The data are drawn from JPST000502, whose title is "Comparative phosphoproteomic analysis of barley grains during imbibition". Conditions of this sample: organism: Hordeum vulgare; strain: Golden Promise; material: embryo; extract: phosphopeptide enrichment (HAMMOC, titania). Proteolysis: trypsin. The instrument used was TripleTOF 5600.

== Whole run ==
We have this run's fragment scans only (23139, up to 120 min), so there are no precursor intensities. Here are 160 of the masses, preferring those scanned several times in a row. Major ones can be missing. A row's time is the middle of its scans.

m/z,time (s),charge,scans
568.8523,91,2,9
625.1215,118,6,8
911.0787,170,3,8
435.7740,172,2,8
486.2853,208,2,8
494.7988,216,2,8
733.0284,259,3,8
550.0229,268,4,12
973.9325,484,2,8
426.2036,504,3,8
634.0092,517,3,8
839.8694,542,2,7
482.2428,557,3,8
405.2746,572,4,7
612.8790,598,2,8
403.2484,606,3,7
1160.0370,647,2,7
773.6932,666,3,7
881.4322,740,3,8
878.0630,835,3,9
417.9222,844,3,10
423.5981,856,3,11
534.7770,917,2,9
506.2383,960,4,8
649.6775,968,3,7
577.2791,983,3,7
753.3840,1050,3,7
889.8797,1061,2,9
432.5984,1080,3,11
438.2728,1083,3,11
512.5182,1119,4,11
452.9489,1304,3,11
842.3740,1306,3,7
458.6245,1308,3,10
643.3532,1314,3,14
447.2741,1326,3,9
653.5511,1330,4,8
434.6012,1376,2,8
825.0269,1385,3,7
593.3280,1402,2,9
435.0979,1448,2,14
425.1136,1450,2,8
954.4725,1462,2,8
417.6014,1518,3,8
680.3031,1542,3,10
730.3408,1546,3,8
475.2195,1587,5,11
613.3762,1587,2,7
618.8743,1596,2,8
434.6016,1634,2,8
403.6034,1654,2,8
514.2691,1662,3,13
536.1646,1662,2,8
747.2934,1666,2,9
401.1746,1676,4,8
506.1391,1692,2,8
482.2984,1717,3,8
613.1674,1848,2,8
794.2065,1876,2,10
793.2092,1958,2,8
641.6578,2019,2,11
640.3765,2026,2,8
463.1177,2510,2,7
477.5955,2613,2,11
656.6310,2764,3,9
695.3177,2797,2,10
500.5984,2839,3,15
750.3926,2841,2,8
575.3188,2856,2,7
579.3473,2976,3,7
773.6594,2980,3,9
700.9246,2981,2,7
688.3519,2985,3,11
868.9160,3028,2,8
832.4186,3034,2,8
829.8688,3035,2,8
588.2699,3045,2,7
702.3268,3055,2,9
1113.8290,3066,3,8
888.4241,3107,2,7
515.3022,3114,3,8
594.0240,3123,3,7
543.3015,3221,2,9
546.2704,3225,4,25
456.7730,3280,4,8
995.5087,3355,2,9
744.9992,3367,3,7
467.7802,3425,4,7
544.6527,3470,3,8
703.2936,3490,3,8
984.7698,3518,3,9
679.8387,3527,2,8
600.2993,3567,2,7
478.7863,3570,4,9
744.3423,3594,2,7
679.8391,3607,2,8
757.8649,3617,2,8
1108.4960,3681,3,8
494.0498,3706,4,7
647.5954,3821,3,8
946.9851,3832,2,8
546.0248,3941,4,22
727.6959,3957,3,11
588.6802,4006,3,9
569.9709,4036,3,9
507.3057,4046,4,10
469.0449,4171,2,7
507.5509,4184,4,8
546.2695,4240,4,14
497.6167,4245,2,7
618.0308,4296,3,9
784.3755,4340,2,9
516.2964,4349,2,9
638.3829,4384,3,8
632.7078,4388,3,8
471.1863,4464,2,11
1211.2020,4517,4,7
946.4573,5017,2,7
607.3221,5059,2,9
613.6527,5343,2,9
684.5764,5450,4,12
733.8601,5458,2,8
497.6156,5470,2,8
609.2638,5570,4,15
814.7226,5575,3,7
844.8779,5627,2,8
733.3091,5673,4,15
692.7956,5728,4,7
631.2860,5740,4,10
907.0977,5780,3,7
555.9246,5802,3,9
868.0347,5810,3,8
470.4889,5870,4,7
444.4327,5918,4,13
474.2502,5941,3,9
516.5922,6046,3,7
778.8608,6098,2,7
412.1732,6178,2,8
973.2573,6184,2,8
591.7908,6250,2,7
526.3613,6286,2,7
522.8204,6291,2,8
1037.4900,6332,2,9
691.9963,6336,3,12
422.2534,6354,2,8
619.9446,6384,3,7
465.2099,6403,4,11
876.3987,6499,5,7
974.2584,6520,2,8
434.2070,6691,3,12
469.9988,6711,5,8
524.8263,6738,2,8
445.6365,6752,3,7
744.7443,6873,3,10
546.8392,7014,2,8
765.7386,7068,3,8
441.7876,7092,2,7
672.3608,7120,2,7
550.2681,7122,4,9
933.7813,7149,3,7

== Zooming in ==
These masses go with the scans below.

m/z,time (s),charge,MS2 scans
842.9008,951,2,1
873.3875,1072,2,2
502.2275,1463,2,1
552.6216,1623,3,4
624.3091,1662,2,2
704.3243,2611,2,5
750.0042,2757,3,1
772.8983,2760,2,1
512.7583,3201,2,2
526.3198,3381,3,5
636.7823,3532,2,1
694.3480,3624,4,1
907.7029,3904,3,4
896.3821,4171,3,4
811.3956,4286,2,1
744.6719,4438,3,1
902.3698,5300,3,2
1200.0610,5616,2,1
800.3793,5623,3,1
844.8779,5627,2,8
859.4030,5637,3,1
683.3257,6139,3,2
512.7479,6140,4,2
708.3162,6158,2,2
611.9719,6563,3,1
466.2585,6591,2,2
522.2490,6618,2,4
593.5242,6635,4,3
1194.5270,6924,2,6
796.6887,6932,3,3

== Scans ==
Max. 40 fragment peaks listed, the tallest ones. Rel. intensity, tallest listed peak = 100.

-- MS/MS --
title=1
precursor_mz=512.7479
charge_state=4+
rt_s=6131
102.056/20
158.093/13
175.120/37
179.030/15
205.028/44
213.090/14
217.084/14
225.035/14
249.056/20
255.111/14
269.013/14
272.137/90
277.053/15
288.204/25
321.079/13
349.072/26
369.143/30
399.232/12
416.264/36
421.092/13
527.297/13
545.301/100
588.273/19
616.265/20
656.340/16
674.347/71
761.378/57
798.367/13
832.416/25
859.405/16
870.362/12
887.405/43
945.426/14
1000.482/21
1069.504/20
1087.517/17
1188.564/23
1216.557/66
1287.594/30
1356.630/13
Possible identities:
1) R(+0.98)NSRGEGEISEASEEQIR (prob. 0.80)
2) RNSR(+0.98)GEGEISEASEEQIR (prob. 0.10)
The fragments leave the site open.
Peak assignments, taking the likeliest candidate: 102.06 = immonium E, 158.09 = y1-NH3, 175.12 = y1, 217.08 = SE internal, 255.11 = b2-NH3, 272.14 = b2, 288.20 = y2, 399.23 = y3-NH3, 416.26 = y3, 527.30 = y4-H2O, 545.30 = y4, 656.34 = y5-H2O, 674.35 = y5, 761.38 = y6, 832.42 = y7, 859.41 = a8, 870.36 = b8-NH3, 887.41 = b8, 1000.48 = b9, 1069.50 = b10-H2O, 1087.52 = b10, 1188.56 = a11, 1216.56 = b11, 1287.59 = b12, 1356.63 = b13-H2O

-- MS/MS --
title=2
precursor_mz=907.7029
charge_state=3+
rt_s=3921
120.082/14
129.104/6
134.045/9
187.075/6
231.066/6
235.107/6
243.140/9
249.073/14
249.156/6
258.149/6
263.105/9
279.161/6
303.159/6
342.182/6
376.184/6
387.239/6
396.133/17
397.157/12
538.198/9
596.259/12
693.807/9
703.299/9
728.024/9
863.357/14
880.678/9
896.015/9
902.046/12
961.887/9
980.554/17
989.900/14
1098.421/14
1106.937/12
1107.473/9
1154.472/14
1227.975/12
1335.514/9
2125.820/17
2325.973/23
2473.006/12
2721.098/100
Possible identities:
1) EEEKKEEPEEESDGEM(+15.99)GFSLFDD (prob. 0.90)
Peak assignments: 120.08 = immonium F, 134.05 = y1, 249.07 = y2, 396.13 = y3, 596.26 = y5, 693.81 = b11(2+), 989.90 = b17(2+), 1098.42 = b19-NH3(2+), 1106.94 = b19(2+), 1154.47 = b20-H2O(2+), 1335.51 = y12, 2125.82 = b18, 2325.97 = b20, 2473.01 = b21, 2721.10 = precursor

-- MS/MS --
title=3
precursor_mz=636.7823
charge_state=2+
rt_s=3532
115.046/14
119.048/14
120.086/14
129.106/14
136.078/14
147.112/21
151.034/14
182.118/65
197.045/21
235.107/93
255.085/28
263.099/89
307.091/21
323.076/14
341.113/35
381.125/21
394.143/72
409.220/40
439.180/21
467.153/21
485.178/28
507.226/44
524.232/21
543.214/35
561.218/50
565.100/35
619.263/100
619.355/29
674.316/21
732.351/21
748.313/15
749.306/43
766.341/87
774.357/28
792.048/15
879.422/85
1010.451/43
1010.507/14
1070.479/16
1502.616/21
Possible identities:
1) DFMIQGGDFDK (prob. 0.99)
Peak assignments: 147.11 = y1, 235.11 = a2, 263.10 = b2, 394.14 = b3, 507.23 = b4, 524.23 = y4, 748.31 = y7-H2O, 749.31 = y7-NH3, 766.34 = y7, 879.42 = y8, 1010.45 = y9

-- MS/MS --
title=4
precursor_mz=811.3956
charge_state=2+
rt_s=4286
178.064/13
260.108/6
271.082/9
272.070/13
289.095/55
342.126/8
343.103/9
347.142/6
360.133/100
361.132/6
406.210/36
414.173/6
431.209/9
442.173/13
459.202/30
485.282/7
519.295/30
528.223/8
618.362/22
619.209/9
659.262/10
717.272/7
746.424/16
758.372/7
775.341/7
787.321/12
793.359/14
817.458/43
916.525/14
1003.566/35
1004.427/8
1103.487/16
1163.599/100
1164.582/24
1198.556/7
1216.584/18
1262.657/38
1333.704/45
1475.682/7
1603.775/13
Possible identities:
1) C(+57.02)QAVC(+57.02)SVAQVIMQK (prob. 0.99)
Peak assignments: 271.08 = b2-H2O, 272.07 = b2-NH3, 289.10 = b2, 342.13 = b3-H2O, 343.10 = b3-NH3, 360.13 = b3, 406.21 = y3, 431.21 = a4, 442.17 = b4-NH3, 459.20 = b4, 519.30 = y4, 618.36 = y5, 746.42 = y6, 787.32 = b7-H2O, 817.46 = y7, 916.53 = y8, 1003.57 = y9, 1004.43 = b9, 1103.49 = b10, 1163.60 = y10, 1198.56 = b11-H2O, 1216.58 = b11, 1262.66 = y11, 1333.70 = y12, 1475.68 = b13

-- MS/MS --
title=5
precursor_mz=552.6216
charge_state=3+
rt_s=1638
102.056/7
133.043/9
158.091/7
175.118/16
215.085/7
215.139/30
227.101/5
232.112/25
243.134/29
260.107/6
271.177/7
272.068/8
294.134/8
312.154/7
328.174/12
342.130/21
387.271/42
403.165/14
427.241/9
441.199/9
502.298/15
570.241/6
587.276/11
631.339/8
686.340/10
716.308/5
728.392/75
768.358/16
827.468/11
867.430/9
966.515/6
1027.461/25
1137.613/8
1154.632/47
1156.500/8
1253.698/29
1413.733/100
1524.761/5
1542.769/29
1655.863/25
Possible identities:
1) LEC(+57.02)VGNRVPEDVLR (prob. 0.99)
Peak assignments: 102.06 = immonium E, 133.04 = immonium C(cam), 158.09 = y1-NH3, 175.12 = y1, 215.14 = a2, 227.10 = PE internal, 232.11 = C(+57.02)V-CO internal, 243.13 = b2, 260.11 = C(+57.02)V internal, 271.18 = y2-NH3, 328.17 = GNR internal, 342.13 = PED internal, 387.27 = y3, 403.17 = b3, 427.24 = VGNR internal, 441.20 = VPED internal, 502.30 = y4, 631.34 = y5, 728.39 = y6, 827.47 = y7, 1137.61 = y10-NH3, 1154.63 = y10, 1253.70 = y11, 1413.73 = y12, 1524.76 = y13-H2O, 1542.77 = y13, 1655.86 = precursor

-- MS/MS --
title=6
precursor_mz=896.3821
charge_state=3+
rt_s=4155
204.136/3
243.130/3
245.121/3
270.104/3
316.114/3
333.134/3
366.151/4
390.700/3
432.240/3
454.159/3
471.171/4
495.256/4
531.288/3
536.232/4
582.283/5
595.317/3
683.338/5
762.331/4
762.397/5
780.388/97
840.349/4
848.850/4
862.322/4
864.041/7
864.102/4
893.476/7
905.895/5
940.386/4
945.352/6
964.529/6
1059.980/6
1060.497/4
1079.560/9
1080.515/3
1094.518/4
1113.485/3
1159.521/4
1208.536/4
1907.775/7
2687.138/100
Possible identities:
1) GGSAES(+79.97)PDSVHNNFEDALPTSGSFGK (prob. 0.85)
2) something else (prob. 0.15)
Peak assignments: 204.14 = y2, 316.11 = EDA internal, 366.15 = HNN internal, 390.70 = y8(2+), 495.26 = y5, 582.28 = y6, 683.34 = y7, 780.39 = y8, 848.85 = b17-H3PO4(2+), 862.32 = b16(2+), 893.48 = y9, 945.35 = b18-H2O(2+), 1059.98 = y20(2+), 1094.52 = y21-H3PO4(2+), 1907.78 = b18, 2687.14 = precursor

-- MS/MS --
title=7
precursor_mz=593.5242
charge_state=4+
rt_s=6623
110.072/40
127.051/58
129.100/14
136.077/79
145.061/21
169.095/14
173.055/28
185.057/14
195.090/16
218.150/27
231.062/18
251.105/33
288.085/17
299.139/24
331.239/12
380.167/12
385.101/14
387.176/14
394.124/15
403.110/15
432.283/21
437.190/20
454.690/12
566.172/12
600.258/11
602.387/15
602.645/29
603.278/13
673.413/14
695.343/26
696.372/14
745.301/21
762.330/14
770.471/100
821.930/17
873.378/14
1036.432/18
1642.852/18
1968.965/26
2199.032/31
Possible identities:
1) GDDDYYGGHGQGHNQPAAVTLAK (prob. 0.99)
Peak assignments: 110.07 = immonium H, 136.08 = immonium Y, 145.06 = a2, 173.06 = b2, 195.09 = GH internal, 218.15 = y2, 231.06 = DD internal, 288.09 = b3, 331.24 = y3, 380.17 = HNQ internal, 385.10 = b4-H2O, 394.12 = DDY internal, 403.11 = b4, 432.28 = y4, 437.19 = QGHN internal, 566.17 = b5, 602.39 = y6, 602.65 = y18(3+), 673.41 = y7, 695.34 = y20(3+), 696.37 = y14(2+), 770.47 = y8, 821.93 = y17(2+), 1642.85 = y17, 1968.97 = y19, 2199.03 = y21

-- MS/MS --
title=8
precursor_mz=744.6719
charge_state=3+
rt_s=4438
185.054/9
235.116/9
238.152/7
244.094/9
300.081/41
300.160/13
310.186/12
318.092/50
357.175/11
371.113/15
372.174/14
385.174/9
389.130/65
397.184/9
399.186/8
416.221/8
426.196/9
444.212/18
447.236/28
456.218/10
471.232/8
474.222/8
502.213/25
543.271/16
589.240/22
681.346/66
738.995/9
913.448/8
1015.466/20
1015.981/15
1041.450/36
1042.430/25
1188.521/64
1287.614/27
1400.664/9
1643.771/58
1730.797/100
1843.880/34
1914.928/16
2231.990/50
Possible identities:
1) DSDALSGGELVFGGMDPHHYK (prob. 0.99)
Peak assignments: 185.05 = b2-H2O, 244.09 = GGE internal, 300.08 = b3-H2O, 318.09 = b3, 357.18 = GGEL internal, 371.11 = b4-H2O, 389.13 = b4, 447.24 = y3, 474.22 = a5, 502.21 = b5, 589.24 = b6, 681.35 = y5, 739.00 = precursor-NH3(3+), 913.45 = y17-H2O(2+), 1015.47 = y19(2+), 1041.45 = y9, 1188.52 = y10, 1287.61 = y11, 1400.66 = y12, 1643.77 = y15, 1730.80 = y16, 1843.88 = y17, 1914.93 = y18, 2231.99 = precursor

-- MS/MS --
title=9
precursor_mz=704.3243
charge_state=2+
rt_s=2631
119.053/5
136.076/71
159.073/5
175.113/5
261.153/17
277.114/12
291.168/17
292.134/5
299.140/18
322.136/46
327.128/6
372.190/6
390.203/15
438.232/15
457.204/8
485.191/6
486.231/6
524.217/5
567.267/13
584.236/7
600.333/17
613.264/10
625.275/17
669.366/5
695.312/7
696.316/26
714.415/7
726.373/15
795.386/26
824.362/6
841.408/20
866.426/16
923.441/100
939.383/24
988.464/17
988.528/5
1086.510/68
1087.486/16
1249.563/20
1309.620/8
Possible identities:
1) SAYYGAVEEFSGK (prob. 0.99)
Peak assignments: 136.08 = immonium Y, 159.07 = b2, 277.11 = EF internal, 291.17 = y3, 322.14 = b3, 438.23 = y4, 457.20 = a4, 485.19 = b4, 524.22 = b5-H2O, 567.27 = y5, 613.26 = b6, 625.28 = y11(2+), 695.31 = precursor-H2O(2+), 696.32 = y6, 795.39 = y7, 866.43 = y8, 923.44 = y9, 1086.51 = y10, 1249.56 = y11

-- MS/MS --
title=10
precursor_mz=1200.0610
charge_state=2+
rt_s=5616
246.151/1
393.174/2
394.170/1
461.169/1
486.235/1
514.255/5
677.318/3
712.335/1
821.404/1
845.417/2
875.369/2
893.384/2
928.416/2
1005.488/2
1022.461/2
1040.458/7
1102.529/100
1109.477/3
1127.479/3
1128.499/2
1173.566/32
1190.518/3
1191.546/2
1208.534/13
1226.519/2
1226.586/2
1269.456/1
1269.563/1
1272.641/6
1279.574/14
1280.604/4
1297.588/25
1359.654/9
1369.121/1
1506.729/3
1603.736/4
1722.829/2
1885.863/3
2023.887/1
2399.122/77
Possible identities:
1) DDLAVYSEFSVAPPSTC(+57.02)TNVAR (prob. 0.90)
Peak assignments: 246.15 = y2, 514.26 = b5, 677.32 = b6, 821.40 = y7, 875.37 = b8-H2O, 893.38 = b8, 1005.49 = y9, 1022.46 = b9-H2O, 1040.46 = b9, 1102.53 = y10, 1109.48 = b10-H2O, 1127.48 = b10, 1173.57 = y11, 1191.55 = precursor-NH3(2+), 1208.53 = b11-H2O, 1272.64 = y12, 1279.57 = b12-H2O, 1297.59 = b12, 1359.65 = y13, 1506.73 = y14, 1722.83 = y16, 1885.86 = y17, 2399.12 = precursor

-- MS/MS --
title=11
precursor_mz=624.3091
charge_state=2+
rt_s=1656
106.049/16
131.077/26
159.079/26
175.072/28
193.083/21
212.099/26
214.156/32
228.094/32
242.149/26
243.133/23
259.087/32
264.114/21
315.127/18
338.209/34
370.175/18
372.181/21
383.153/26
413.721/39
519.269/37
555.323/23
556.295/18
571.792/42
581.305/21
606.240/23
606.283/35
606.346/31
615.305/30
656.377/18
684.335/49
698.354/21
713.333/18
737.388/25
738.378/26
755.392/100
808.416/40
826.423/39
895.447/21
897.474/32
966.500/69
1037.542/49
Possible identities:
1) QLLEEAAAASASS (prob. 0.99)
Peak assignments: 106.05 = y1, 175.07 = y2-H2O, 193.08 = y2, 214.16 = a2, 242.15 = b2, 243.13 = LE internal, 264.11 = y3, 338.21 = b3-NH3, 615.31 = precursor-H2O(2+), 737.39 = b7-H2O, 738.38 = b7-NH3, 755.39 = b7, 808.42 = b8-H2O, 826.42 = b8, 897.47 = b9, 966.50 = b10-H2O, 1037.54 = b11-H2O

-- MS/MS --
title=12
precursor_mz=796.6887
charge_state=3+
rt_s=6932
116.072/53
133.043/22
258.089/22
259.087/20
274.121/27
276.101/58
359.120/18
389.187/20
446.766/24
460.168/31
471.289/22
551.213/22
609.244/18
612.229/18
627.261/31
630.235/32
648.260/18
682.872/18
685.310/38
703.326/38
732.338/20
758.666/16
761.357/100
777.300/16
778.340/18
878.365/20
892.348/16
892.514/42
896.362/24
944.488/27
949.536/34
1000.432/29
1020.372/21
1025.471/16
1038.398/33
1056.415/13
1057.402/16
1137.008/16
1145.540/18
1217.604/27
Possible identities:
1) DDQTSTFTC(+57.02)PAGTNYQIVLC(+57.02)P (prob. 0.90)
Peak assignments: 116.07 = y1, 133.04 = immonium C(cam), 258.09 = y2-H2O, 276.10 = y2, 359.12 = b3, 389.19 = y3, 460.17 = b4, 630.24 = b6-H2O, 777.30 = b7-H2O, 896.36 = b8, 1217.60 = y11-H2O

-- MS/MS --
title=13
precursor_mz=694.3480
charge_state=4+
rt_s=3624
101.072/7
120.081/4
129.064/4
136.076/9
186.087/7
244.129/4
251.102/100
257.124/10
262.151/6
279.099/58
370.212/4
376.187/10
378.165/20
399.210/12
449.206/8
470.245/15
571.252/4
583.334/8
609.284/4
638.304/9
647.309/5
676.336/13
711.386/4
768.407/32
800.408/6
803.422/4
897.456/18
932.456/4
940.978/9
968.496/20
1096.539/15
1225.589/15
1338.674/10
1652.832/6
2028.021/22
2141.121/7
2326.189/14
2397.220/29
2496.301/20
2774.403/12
Possible identities:
1) DYVAGQIFDLADKLEQAEGQLAHSR (prob. 0.99)
Peak assignments: 101.07 = immonium Q, 120.08 = immonium F, 136.08 = immonium Y, 186.09 = GQ internal, 244.13 = DK internal, 251.10 = a2, 257.12 = AGQ internal, 262.15 = y2, 279.10 = b2, 376.19 = IFD internal, 378.17 = b3, 399.21 = y3, 449.21 = b4, 470.25 = y4, 583.33 = y5, 711.39 = y6, 768.41 = y7, 897.46 = y8, 932.46 = y17-NH3(2+), 940.98 = y17(2+), 968.50 = y9, 1096.54 = y10, 1225.59 = y11, 1338.67 = y12, 1652.83 = y15, 2028.02 = y18, 2141.12 = y19, 2326.19 = y21, 2397.22 = y22, 2496.30 = y23

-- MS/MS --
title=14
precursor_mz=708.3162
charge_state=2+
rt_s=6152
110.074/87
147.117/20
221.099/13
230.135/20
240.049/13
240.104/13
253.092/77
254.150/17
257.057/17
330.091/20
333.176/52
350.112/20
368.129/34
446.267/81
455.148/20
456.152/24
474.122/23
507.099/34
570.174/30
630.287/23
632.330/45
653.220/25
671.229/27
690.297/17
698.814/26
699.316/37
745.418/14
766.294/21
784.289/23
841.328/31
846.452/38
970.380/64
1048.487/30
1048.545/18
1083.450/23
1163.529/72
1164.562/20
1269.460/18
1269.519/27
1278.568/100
Possible identities:
1) HDDSDTLGEIGEK (prob. 0.99)
Peak assignments: 110.07 = immonium H, 253.09 = b2, 333.18 = y3, 350.11 = b3-H2O, 446.27 = y4, 455.15 = b4, 570.17 = b5, 632.33 = y6, 653.22 = b6-H2O, 671.23 = b6, 699.32 = precursor-H2O(2+), 745.42 = y7, 766.29 = b7-H2O, 841.33 = b8, 846.45 = y8, 970.38 = b9, 1083.45 = b10, 1163.53 = y11, 1269.52 = b12, 1278.57 = y12

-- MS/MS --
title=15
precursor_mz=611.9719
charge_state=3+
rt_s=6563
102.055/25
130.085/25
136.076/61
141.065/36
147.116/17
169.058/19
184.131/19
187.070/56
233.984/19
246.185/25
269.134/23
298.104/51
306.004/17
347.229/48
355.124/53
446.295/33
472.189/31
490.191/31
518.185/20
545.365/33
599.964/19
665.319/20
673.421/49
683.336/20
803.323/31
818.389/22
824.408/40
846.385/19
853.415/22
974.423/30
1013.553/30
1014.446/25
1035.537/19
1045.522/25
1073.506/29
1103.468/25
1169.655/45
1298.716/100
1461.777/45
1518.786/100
Possible identities:
1) EGEGYERPNEGAVVTVK (prob. 0.99)
Peak assignments: 102.06 = a1, 130.09 = y1-NH3, 136.08 = immonium Y, 147.12 = y1, 169.06 = b2-H2O, 187.07 = b2, 246.19 = y2, 298.10 = b3-H2O, 347.23 = y3, 355.12 = b4-H2O, 446.30 = y4, 518.19 = b5-H2O, 545.37 = y5, 673.42 = y7, 803.32 = b7-H2O, 824.41 = y15(2+), 1013.55 = y10, 1014.45 = b9-H2O, 1169.66 = y11, 1298.72 = y12, 1461.78 = y13, 1518.79 = y14

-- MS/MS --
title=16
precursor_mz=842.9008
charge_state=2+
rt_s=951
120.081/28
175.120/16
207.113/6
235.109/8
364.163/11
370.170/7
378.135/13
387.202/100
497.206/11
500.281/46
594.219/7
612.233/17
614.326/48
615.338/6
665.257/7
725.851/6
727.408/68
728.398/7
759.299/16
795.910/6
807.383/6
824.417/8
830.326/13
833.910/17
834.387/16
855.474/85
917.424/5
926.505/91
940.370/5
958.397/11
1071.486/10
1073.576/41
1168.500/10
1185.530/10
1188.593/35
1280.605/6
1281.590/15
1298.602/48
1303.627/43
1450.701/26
Possible identities:
1) FSFDDFAQLNLPDR (prob. 0.99)
Peak assignments: 120.08 = immonium F, 175.12 = y1, 207.11 = a2, 235.11 = b2, 364.16 = b3-H2O, 370.17 = y3-NH3, 387.20 = y3, 497.21 = b4, 500.28 = y4, 594.22 = b5-H2O, 612.23 = b5, 614.33 = y5, 725.85 = y12(2+), 727.41 = y6, 759.30 = b6, 830.33 = b7, 833.91 = precursor-H2O(2+), 834.39 = precursor-NH3(2+), 855.47 = y7, 926.51 = y8, 940.37 = b8-H2O, 958.40 = b8, 1071.49 = b9, 1073.58 = y9, 1168.50 = b10-NH3, 1185.53 = b10, 1188.59 = y10, 1280.61 = b11-H2O, 1281.59 = b11-NH3, 1298.60 = b11, 1303.63 = y11, 1450.70 = y12

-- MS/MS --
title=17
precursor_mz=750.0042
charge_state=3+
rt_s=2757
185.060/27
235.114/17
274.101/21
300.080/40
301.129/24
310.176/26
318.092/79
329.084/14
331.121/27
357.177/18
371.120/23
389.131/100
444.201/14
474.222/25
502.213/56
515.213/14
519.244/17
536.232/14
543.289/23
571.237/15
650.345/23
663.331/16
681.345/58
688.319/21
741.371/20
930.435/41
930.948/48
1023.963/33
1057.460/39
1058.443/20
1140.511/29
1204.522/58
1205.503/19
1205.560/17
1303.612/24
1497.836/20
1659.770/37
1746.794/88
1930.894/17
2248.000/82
Against scan 8, this peptide measures about 16.00 Da heavier. Recurring here: that scan's b3, b4, b5 and y5. Moved by the same mass: that scan's y9 to 1057.46, y10 to 1204.52, y11 to 1303.61, y15 to 1659.77, y16 to 1746.79.
Possible identities:
1) DSDALSGGELVFGGM(+15.99)DPHHYK (prob. 0.90)
Peak assignments: 274.10 = SDA internal, 300.08 = b3-H2O, 301.13 = HY internal, 310.18 = y2, 318.09 = b3, 357.18 = GGEL internal, 371.12 = b4-H2O, 389.13 = b4, 474.22 = a5, 502.21 = b5, 571.24 = b6-H2O, 681.35 = y5, 930.44 = y17(2+), 1057.46 = y9, 1204.52 = y10, 1303.61 = y11, 1659.77 = y15, 1746.79 = y16, 1930.89 = y18, 2248.00 = precursor

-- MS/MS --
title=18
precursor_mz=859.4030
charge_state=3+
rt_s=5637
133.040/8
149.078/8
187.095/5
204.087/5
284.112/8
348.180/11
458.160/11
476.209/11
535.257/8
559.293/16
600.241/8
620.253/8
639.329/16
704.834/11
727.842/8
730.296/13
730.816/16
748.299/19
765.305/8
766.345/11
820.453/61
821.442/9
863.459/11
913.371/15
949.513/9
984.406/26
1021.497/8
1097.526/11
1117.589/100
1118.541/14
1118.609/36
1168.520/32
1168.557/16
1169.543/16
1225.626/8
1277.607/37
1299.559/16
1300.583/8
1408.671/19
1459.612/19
Possible identities:
1) GHQENAEFALAMC(+57.02)PAEPYVLSGGK (prob. 0.90)
Peak assignments: 133.04 = immonium C(cam), 348.18 = y4, 559.29 = y11(2+), 620.25 = b6-NH3, 704.83 = y13(2+), 730.30 = b13(2+), 748.30 = b7-H2O, 820.45 = y8, 913.37 = b8, 949.51 = y9, 984.41 = b9, 1117.59 = y11, 1118.54 = y21-H2O(2+), 1168.52 = b11, 1277.61 = y12, 1299.56 = b12, 1408.67 = y13, 1459.61 = b13

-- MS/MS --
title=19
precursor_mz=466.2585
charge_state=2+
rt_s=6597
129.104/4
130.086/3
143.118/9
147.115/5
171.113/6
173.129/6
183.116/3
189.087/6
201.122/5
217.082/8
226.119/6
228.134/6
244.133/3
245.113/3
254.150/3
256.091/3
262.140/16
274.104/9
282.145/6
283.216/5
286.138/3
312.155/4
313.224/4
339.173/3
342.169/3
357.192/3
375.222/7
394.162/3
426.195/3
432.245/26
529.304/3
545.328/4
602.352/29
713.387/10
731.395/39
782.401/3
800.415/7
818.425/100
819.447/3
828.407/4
Possible identities:
1) ISEGLGLDK (prob. 0.99)
Peak assignments: 130.09 = y1-NH3, 143.12 = GL-CO internal, 147.12 = y1, 171.11 = GL internal, 173.13 = a2, 183.12 = b2-H2O, 189.09 = SE-CO internal, 201.12 = b2, 217.08 = SE internal, 228.13 = GLG internal, 244.13 = y2-H2O, 245.11 = y2-NH3, 256.09 = SEG-H2O internal, 262.14 = y2, 274.10 = SEG internal, 286.14 = GLD internal, 312.16 = b3-H2O, 357.19 = y7-H2O(2+), 375.22 = y3, 432.25 = y4, 545.33 = y5, 602.35 = y6, 713.39 = y7-H2O, 731.40 = y7, 800.42 = y8-H2O, 818.43 = y8

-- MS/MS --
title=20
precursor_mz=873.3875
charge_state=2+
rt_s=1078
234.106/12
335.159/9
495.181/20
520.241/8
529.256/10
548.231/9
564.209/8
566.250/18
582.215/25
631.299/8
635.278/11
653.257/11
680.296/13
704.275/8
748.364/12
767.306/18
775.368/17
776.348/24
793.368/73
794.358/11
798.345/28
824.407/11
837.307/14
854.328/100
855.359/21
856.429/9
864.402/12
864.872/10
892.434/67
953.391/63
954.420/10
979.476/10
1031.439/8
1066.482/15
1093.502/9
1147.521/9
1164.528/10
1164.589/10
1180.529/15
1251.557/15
Possible identities:
1) YTSDVNIVSNASC(+57.02)TTN (prob. 0.99)
Peak assignments: 234.11 = y2, 335.16 = y3, 495.18 = y4, 548.23 = b5-H2O, 564.21 = y5-H2O, 566.25 = b5, 582.22 = y5, 653.26 = y6, 680.30 = b6, 767.31 = y7, 775.37 = b7-H2O, 776.35 = b7-NH3, 793.37 = b7, 837.31 = y8-NH3, 854.33 = y8, 864.87 = precursor-NH3(2+), 892.43 = b8, 953.39 = y9, 979.48 = b9, 1066.48 = y10, 1093.50 = b10, 1147.52 = b11-NH3, 1180.53 = y11

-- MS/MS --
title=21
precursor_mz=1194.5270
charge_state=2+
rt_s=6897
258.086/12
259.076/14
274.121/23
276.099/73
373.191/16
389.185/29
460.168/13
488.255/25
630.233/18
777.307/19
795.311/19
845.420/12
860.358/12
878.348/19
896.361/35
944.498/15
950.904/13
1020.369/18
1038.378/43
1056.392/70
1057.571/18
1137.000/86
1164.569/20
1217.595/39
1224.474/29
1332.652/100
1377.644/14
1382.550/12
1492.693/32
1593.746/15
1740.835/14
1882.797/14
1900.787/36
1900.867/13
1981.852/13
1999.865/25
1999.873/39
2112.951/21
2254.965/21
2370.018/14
Same neutral mass as scan 12, at another charge. Recurring here: scan 12's b4, b8, y2 and y3.
Possible identities:
1) DDQTSTFTC(+57.02)PAGTNYQIVLC(+57.02)P (prob. 0.99)
Peak assignments: 274.12 = LC(+57.02) internal, 276.10 = y2, 373.19 = VLC(+57.02) internal, 389.19 = y3, 460.17 = b4, 488.26 = y4, 630.23 = b6-H2O, 777.31 = b7-H2O, 795.31 = b7, 878.35 = b8-H2O, 896.36 = b8, 1038.38 = b9-H2O, 1056.39 = b9, 1164.57 = y10, 1217.60 = y11-H2O, 1224.47 = b11, 1332.65 = y12, 1382.55 = b13, 1492.69 = y13, 1593.75 = y14, 1740.84 = y15, 1882.80 = b17-H2O, 1900.79 = b17, 1981.85 = b18-H2O, 1999.87 = b18, 2112.95 = b19, 2254.97 = b20-H2O

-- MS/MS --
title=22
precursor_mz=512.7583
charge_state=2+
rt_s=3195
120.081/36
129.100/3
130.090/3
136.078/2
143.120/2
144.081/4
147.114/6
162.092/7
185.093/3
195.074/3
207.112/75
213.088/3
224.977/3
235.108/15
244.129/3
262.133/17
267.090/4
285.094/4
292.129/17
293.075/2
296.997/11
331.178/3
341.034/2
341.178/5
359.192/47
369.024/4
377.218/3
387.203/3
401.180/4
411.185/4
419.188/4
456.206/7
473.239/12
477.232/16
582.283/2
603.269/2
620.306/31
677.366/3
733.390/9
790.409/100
Possible identities:
1) SFGLFNPDK (prob. 0.99)
Peak assignments: 120.08 = immonium F, 147.11 = y1, 185.09 = PD-CO internal, 207.11 = a2, 213.09 = PD internal, 235.11 = b2, 244.13 = y2-H2O, 292.13 = b3, 341.18 = y3-H2O, 359.19 = y3, 387.20 = b4-H2O, 456.21 = y4-NH3, 473.24 = y4, 603.27 = y5-NH3, 620.31 = y5, 733.39 = y6, 790.41 = y7

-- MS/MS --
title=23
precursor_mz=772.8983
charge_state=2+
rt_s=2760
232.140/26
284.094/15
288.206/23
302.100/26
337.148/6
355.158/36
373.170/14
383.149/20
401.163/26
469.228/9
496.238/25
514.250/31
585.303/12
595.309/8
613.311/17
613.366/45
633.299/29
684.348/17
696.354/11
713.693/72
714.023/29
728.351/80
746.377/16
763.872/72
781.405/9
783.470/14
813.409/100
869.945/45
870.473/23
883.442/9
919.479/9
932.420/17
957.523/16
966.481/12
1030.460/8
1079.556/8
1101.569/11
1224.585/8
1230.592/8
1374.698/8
Possible identities:
1) AVSGEGSSSGLPIDLR (prob. 0.90)
Peak assignments: 288.21 = y2, 613.37 = y5, 783.47 = y7, 932.42 = b11, 957.52 = y9, 1101.57 = y11, 1374.70 = y14

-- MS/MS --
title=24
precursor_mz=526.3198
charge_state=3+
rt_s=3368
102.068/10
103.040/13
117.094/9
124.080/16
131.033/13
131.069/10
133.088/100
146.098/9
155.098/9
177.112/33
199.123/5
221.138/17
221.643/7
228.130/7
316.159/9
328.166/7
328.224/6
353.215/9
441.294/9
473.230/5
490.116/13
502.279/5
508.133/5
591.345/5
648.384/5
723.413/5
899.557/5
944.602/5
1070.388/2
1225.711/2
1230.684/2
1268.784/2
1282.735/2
Possible identities: no peptide assigned

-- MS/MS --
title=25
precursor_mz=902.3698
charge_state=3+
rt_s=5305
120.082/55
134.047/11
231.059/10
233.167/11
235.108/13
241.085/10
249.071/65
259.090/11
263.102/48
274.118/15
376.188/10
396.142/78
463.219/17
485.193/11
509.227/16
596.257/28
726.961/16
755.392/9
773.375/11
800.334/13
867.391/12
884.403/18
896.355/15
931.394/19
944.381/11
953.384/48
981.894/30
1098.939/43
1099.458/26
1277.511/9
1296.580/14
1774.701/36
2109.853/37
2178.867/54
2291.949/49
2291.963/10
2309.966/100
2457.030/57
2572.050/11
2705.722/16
Relative to scan 2, the neutral mass is about 16.00 Da lighter. Recurring here: scan 2's y1, y2, y3 and y5. Shifted by that mass, divided by the ion's charge: scan 2's b17(2+) to 981.89, b18 to 2109.85, b19(2+) to 1098.94, b20 to 2309.97, b21 to 2457.03.
Possible identities:
1) EEEKKEEPEEESDGEMGFSLFDD (prob. 0.90)
Peak assignments: 120.08 = immonium F, 134.05 = y1, 231.06 = y2-H2O, 235.11 = FS internal, 241.09 = b2-H2O, 249.07 = y2, 259.09 = b2, 263.10 = FD internal, 376.19 = LFD internal, 396.14 = y3, 463.22 = SLFD internal, 509.23 = y4, 596.26 = y5, 773.38 = b6, 800.33 = y7, 884.40 = b7-H2O, 896.36 = precursor-H2O(3+), 931.39 = y8, 944.38 = b16-H2O(2+), 953.38 = b16(2+), 981.89 = b17(2+), 1098.94 = b19(2+), 1099.46 = y10-H2O, 1277.51 = b22-H2O(2+), 1774.70 = b15, 2109.85 = b18, 2178.87 = b19-H2O, 2291.95 = b20-H2O, 2309.97 = b20, 2457.03 = b21, 2572.05 = b22

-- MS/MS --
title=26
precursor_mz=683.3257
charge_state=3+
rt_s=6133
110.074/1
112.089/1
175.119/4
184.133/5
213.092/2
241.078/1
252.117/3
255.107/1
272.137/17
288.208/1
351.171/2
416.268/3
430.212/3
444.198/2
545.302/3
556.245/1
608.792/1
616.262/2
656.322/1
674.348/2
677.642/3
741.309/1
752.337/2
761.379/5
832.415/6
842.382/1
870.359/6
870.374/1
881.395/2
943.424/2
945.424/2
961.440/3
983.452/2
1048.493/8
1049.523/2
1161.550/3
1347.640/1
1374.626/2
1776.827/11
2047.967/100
Possible identities:
1) RN(+0.98)SRGEGEISEASEEQIR (prob. 0.90)
Peak assignments: 175.12 = y1, 255.11 = b2-NH3, 272.14 = b2, 288.21 = y2, 351.17 = b6(2+), 416.27 = y3, 444.20 = b8(2+), 545.30 = y4, 608.79 = b11(2+), 674.35 = y5, 677.64 = precursor-NH3(3+), 752.34 = b14(2+), 761.38 = y6, 832.42 = y7, 870.37 = b8-NH3, 983.45 = b9-NH3, 1048.49 = y9, 1347.64 = y12, 1374.63 = b13, 1776.83 = y16, 2047.97 = precursor

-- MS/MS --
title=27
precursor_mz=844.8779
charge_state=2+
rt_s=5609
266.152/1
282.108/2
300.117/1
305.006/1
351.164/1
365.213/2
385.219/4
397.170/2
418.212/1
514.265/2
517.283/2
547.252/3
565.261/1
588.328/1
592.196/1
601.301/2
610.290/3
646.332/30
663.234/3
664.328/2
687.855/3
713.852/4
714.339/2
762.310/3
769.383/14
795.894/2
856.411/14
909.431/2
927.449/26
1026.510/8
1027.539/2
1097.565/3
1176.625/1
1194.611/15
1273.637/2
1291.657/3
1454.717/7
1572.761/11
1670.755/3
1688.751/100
Possible identities:
1) (+42.01)-SST(+79.97)PPAVASPASEHTK (prob. 0.90)
2) (+42.01)-SS(+79.97)TPPAVASPASEHTK (prob. 0.05)
The fragments leave the site open.
Peak assignments, taking the likeliest candidate: 300.12 = b3-H3PO4, 385.22 = y3, 397.17 = b4-H3PO4, 514.27 = y4, 565.26 = b6-H3PO4, 592.20 = b5, 601.30 = y5, 646.33 = y13(2+), 663.23 = b6, 664.33 = b7-H3PO4, 687.86 = y14-H3PO4(2+), 762.31 = b7, 769.38 = y7, 795.89 = precursor-H3PO4(2+), 856.41 = y8, 909.43 = y9-H2O, 927.45 = y9, 1026.51 = y10, 1097.57 = y11, 1194.61 = y12, 1273.64 = y13-H2O, 1291.66 = y13, 1688.75 = precursor

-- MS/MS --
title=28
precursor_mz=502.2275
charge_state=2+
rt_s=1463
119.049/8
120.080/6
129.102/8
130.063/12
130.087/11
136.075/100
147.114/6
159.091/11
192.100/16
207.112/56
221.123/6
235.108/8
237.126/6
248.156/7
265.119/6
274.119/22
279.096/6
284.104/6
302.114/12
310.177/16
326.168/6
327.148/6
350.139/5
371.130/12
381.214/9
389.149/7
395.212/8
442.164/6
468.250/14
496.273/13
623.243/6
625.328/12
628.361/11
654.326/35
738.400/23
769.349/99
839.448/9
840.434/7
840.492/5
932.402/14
Possible identities:
1) AYDWSAYK (prob. 0.99)
Peak assignments: 129.10 = y1-H2O, 130.09 = y1-NH3, 136.08 = immonium Y, 147.11 = y1, 159.09 = immonium W, 207.11 = a2, 235.11 = b2, 274.12 = WS internal, 279.10 = YD internal, 302.11 = DW internal, 310.18 = y2, 350.14 = b3, 381.21 = y3, 389.15 = DWS internal, 468.25 = y4, 623.24 = b5, 654.33 = y5, 769.35 = y6, 932.40 = y7

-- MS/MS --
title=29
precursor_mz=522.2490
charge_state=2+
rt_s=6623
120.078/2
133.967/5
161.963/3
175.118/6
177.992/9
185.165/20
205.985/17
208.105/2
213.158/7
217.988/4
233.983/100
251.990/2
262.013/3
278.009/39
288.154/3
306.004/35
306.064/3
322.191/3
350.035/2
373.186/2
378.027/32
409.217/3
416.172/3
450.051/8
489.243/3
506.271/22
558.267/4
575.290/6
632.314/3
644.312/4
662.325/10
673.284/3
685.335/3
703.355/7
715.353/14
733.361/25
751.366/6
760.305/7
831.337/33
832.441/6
Possible identities:
1) LVASS(+79.97)PSFR (prob. 0.95)
2) LVAS(+79.97)SPSFR (prob. 0.05)
The fragments leave the site open.
Peak assignments, taking the likeliest candidate: 175.12 = y1, 185.17 = a2, 213.16 = b2, 288.15 = y5-H3PO4(2+), 322.19 = y2, 409.22 = y3, 416.17 = y7(2+), 489.24 = y4-NH3, 506.27 = y4, 575.29 = y5-H3PO4, 662.33 = y6-H3PO4, 733.36 = y7-H3PO4, 760.31 = y6, 831.34 = y7

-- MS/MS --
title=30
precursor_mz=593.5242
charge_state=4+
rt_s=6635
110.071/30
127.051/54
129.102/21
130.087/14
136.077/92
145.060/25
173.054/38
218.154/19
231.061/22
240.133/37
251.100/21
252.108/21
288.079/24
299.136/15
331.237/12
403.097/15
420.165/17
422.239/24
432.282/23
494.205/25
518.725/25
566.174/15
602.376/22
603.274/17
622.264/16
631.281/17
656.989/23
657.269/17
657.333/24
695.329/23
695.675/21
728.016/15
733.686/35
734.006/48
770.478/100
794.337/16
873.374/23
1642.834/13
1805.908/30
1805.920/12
Same precursor as scan 7 and at about the same time. The peaks in common include that scan's b5, y2, y3, y4, y6, y8, y17 and y20(3+).
Possible identities:
1) GDDDYYGGHGQGHNQPAAVTLAK (prob. 0.90)
Peak assignments: 110.07 = immonium H, 129.10 = y1-H2O, 130.09 = y1-NH3, 136.08 = immonium Y, 145.06 = a2, 173.05 = b2, 218.15 = y2, 231.06 = DD internal, 240.13 = PAA internal, 252.11 = HN internal, 288.08 = b3, 331.24 = y3, 432.28 = y4, 566.17 = b5, 602.38 = y6, 656.99 = y19(3+), 695.33 = y20(3+), 733.69 = y21(3+), 770.48 = y8, 1642.83 = y17, 1805.91 = y18

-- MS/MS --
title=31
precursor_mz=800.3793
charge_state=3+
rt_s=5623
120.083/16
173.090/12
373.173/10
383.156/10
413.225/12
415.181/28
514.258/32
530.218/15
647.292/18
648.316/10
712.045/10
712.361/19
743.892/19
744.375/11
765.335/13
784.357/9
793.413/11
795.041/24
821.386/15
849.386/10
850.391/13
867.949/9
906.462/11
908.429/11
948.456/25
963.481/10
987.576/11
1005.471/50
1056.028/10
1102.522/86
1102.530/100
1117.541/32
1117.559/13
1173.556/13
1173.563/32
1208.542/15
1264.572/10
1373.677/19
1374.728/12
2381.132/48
The same neutral mass as scan 10, in a different charge state and at about the same time. The peaks in common include scan 10's b5, y7, y9, y10 and y11.
Possible identities:
1) DDLAVYSEFSVAPPSTC(+57.02)TNVAR (prob. 0.90)
Peak assignments: 120.08 = immonium F, 415.18 = b4, 514.26 = b5, 821.39 = y7, 908.43 = y8, 1005.47 = y9, 1102.53 = y10, 1173.56 = y11, 1208.54 = b11-H2O

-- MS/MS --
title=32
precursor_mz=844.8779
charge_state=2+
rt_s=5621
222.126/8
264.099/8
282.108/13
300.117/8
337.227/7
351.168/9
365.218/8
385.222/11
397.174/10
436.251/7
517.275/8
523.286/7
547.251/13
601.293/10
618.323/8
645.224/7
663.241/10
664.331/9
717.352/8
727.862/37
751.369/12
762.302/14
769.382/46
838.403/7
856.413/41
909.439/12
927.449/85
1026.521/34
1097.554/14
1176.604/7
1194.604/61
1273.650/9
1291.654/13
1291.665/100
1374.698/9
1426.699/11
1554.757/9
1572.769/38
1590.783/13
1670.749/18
The same precursor as scan 27 and at about the same time. The peaks in common include scan 27's y5, y7, y8, y9, y10, y11, y12 and y13.
Possible identities:
1) (+42.01)-SST(+79.97)PPAVASPASEHTK (prob. 0.65)
2) (+42.01)-SS(+79.97)TPPAVASPASEHTK (prob. 0.15)
3) (+42.01)-S(+79.97)STPPAVASPASEHTK (prob. 0.15)
The fragments leave the site open.
Peak assignments, taking the likeliest candidate: 300.12 = b3-H3PO4, 365.22 = PPAV internal, 385.22 = y3, 397.17 = b4-H3PO4, 436.25 = PPAVA internal, 523.29 = PPAVAS internal, 601.29 = y5, 645.22 = b6-H2O, 663.24 = b6, 664.33 = b7-H3PO4, 751.37 = y7-H2O, 762.30 = b7, 769.38 = y7, 838.40 = y8-H2O, 856.41 = y8, 909.44 = y9-H2O, 927.45 = y9, 1026.52 = y10, 1097.55 = y11, 1176.60 = y12-H2O, 1194.60 = y12, 1273.65 = y13-H2O, 1291.67 = y13, 1374.70 = y14-H3PO4

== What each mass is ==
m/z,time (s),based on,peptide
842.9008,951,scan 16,FSFDDFAQLNLPDR
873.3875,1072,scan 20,YTSDVNIVSNASC(+57.02)TTN
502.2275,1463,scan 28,AYDWSAYK
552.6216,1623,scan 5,LEC(+57.02)VGNRVPEDVLR
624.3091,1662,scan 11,QLLEEAAAASASS
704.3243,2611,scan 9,SAYYGAVEEFSGK
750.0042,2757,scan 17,DSDALSGGELVFGGM(+15.99)DPHHYK
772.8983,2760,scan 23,AVSGEGSSSGLPIDLR
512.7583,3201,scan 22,SFGLFNPDK
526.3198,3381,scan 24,no label
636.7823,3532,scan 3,DFMIQGGDFDK
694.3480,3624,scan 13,DYVAGQIFDLADKLEQAEGQLAHSR
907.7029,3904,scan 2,EEEKKEEPEEESDGEM(+15.99)GFSLFDD
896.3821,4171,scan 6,GGSAES(+79.97)PDSVHNNFEDALPTSGSFGK
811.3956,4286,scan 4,C(+57.02)QAVC(+57.02)SVAQVIMQK
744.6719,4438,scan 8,DSDALSGGELVFGGMDPHHYK
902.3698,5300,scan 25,EEEKKEEPEEESDGEMGFSLFDD
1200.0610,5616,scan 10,DDLAVYSEFSVAPPSTC(+57.02)TNVAR
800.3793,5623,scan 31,DDLAVYSEFSVAPPSTC(+57.02)TNVAR
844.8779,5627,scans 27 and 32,(+42.01)-SST(+79.97)PPAVASPASEHTK (site uncertain)
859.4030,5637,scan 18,GHQENAEFALAMC(+57.02)PAEPYVLSGGK
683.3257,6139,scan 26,RN(+0.98)SRGEGEISEASEEQIR
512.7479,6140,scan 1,R(+0.98)NSRGEGEISEASEEQIR (site uncertain)
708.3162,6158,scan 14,HDDSDTLGEIGEK
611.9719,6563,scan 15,EGEGYERPNEGAVVTVK
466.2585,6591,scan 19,ISEGLGLDK
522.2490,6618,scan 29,LVASS(+79.97)PSFR (site uncertain)
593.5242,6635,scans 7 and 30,GDDDYYGGHGQGHNQPAAVTLAK
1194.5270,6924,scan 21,DDQTSTFTC(+57.02)PAGTNYQIVLC(+57.02)P
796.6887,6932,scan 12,DDQTSTFTC(+57.02)PAGTNYQIVLC(+57.02)P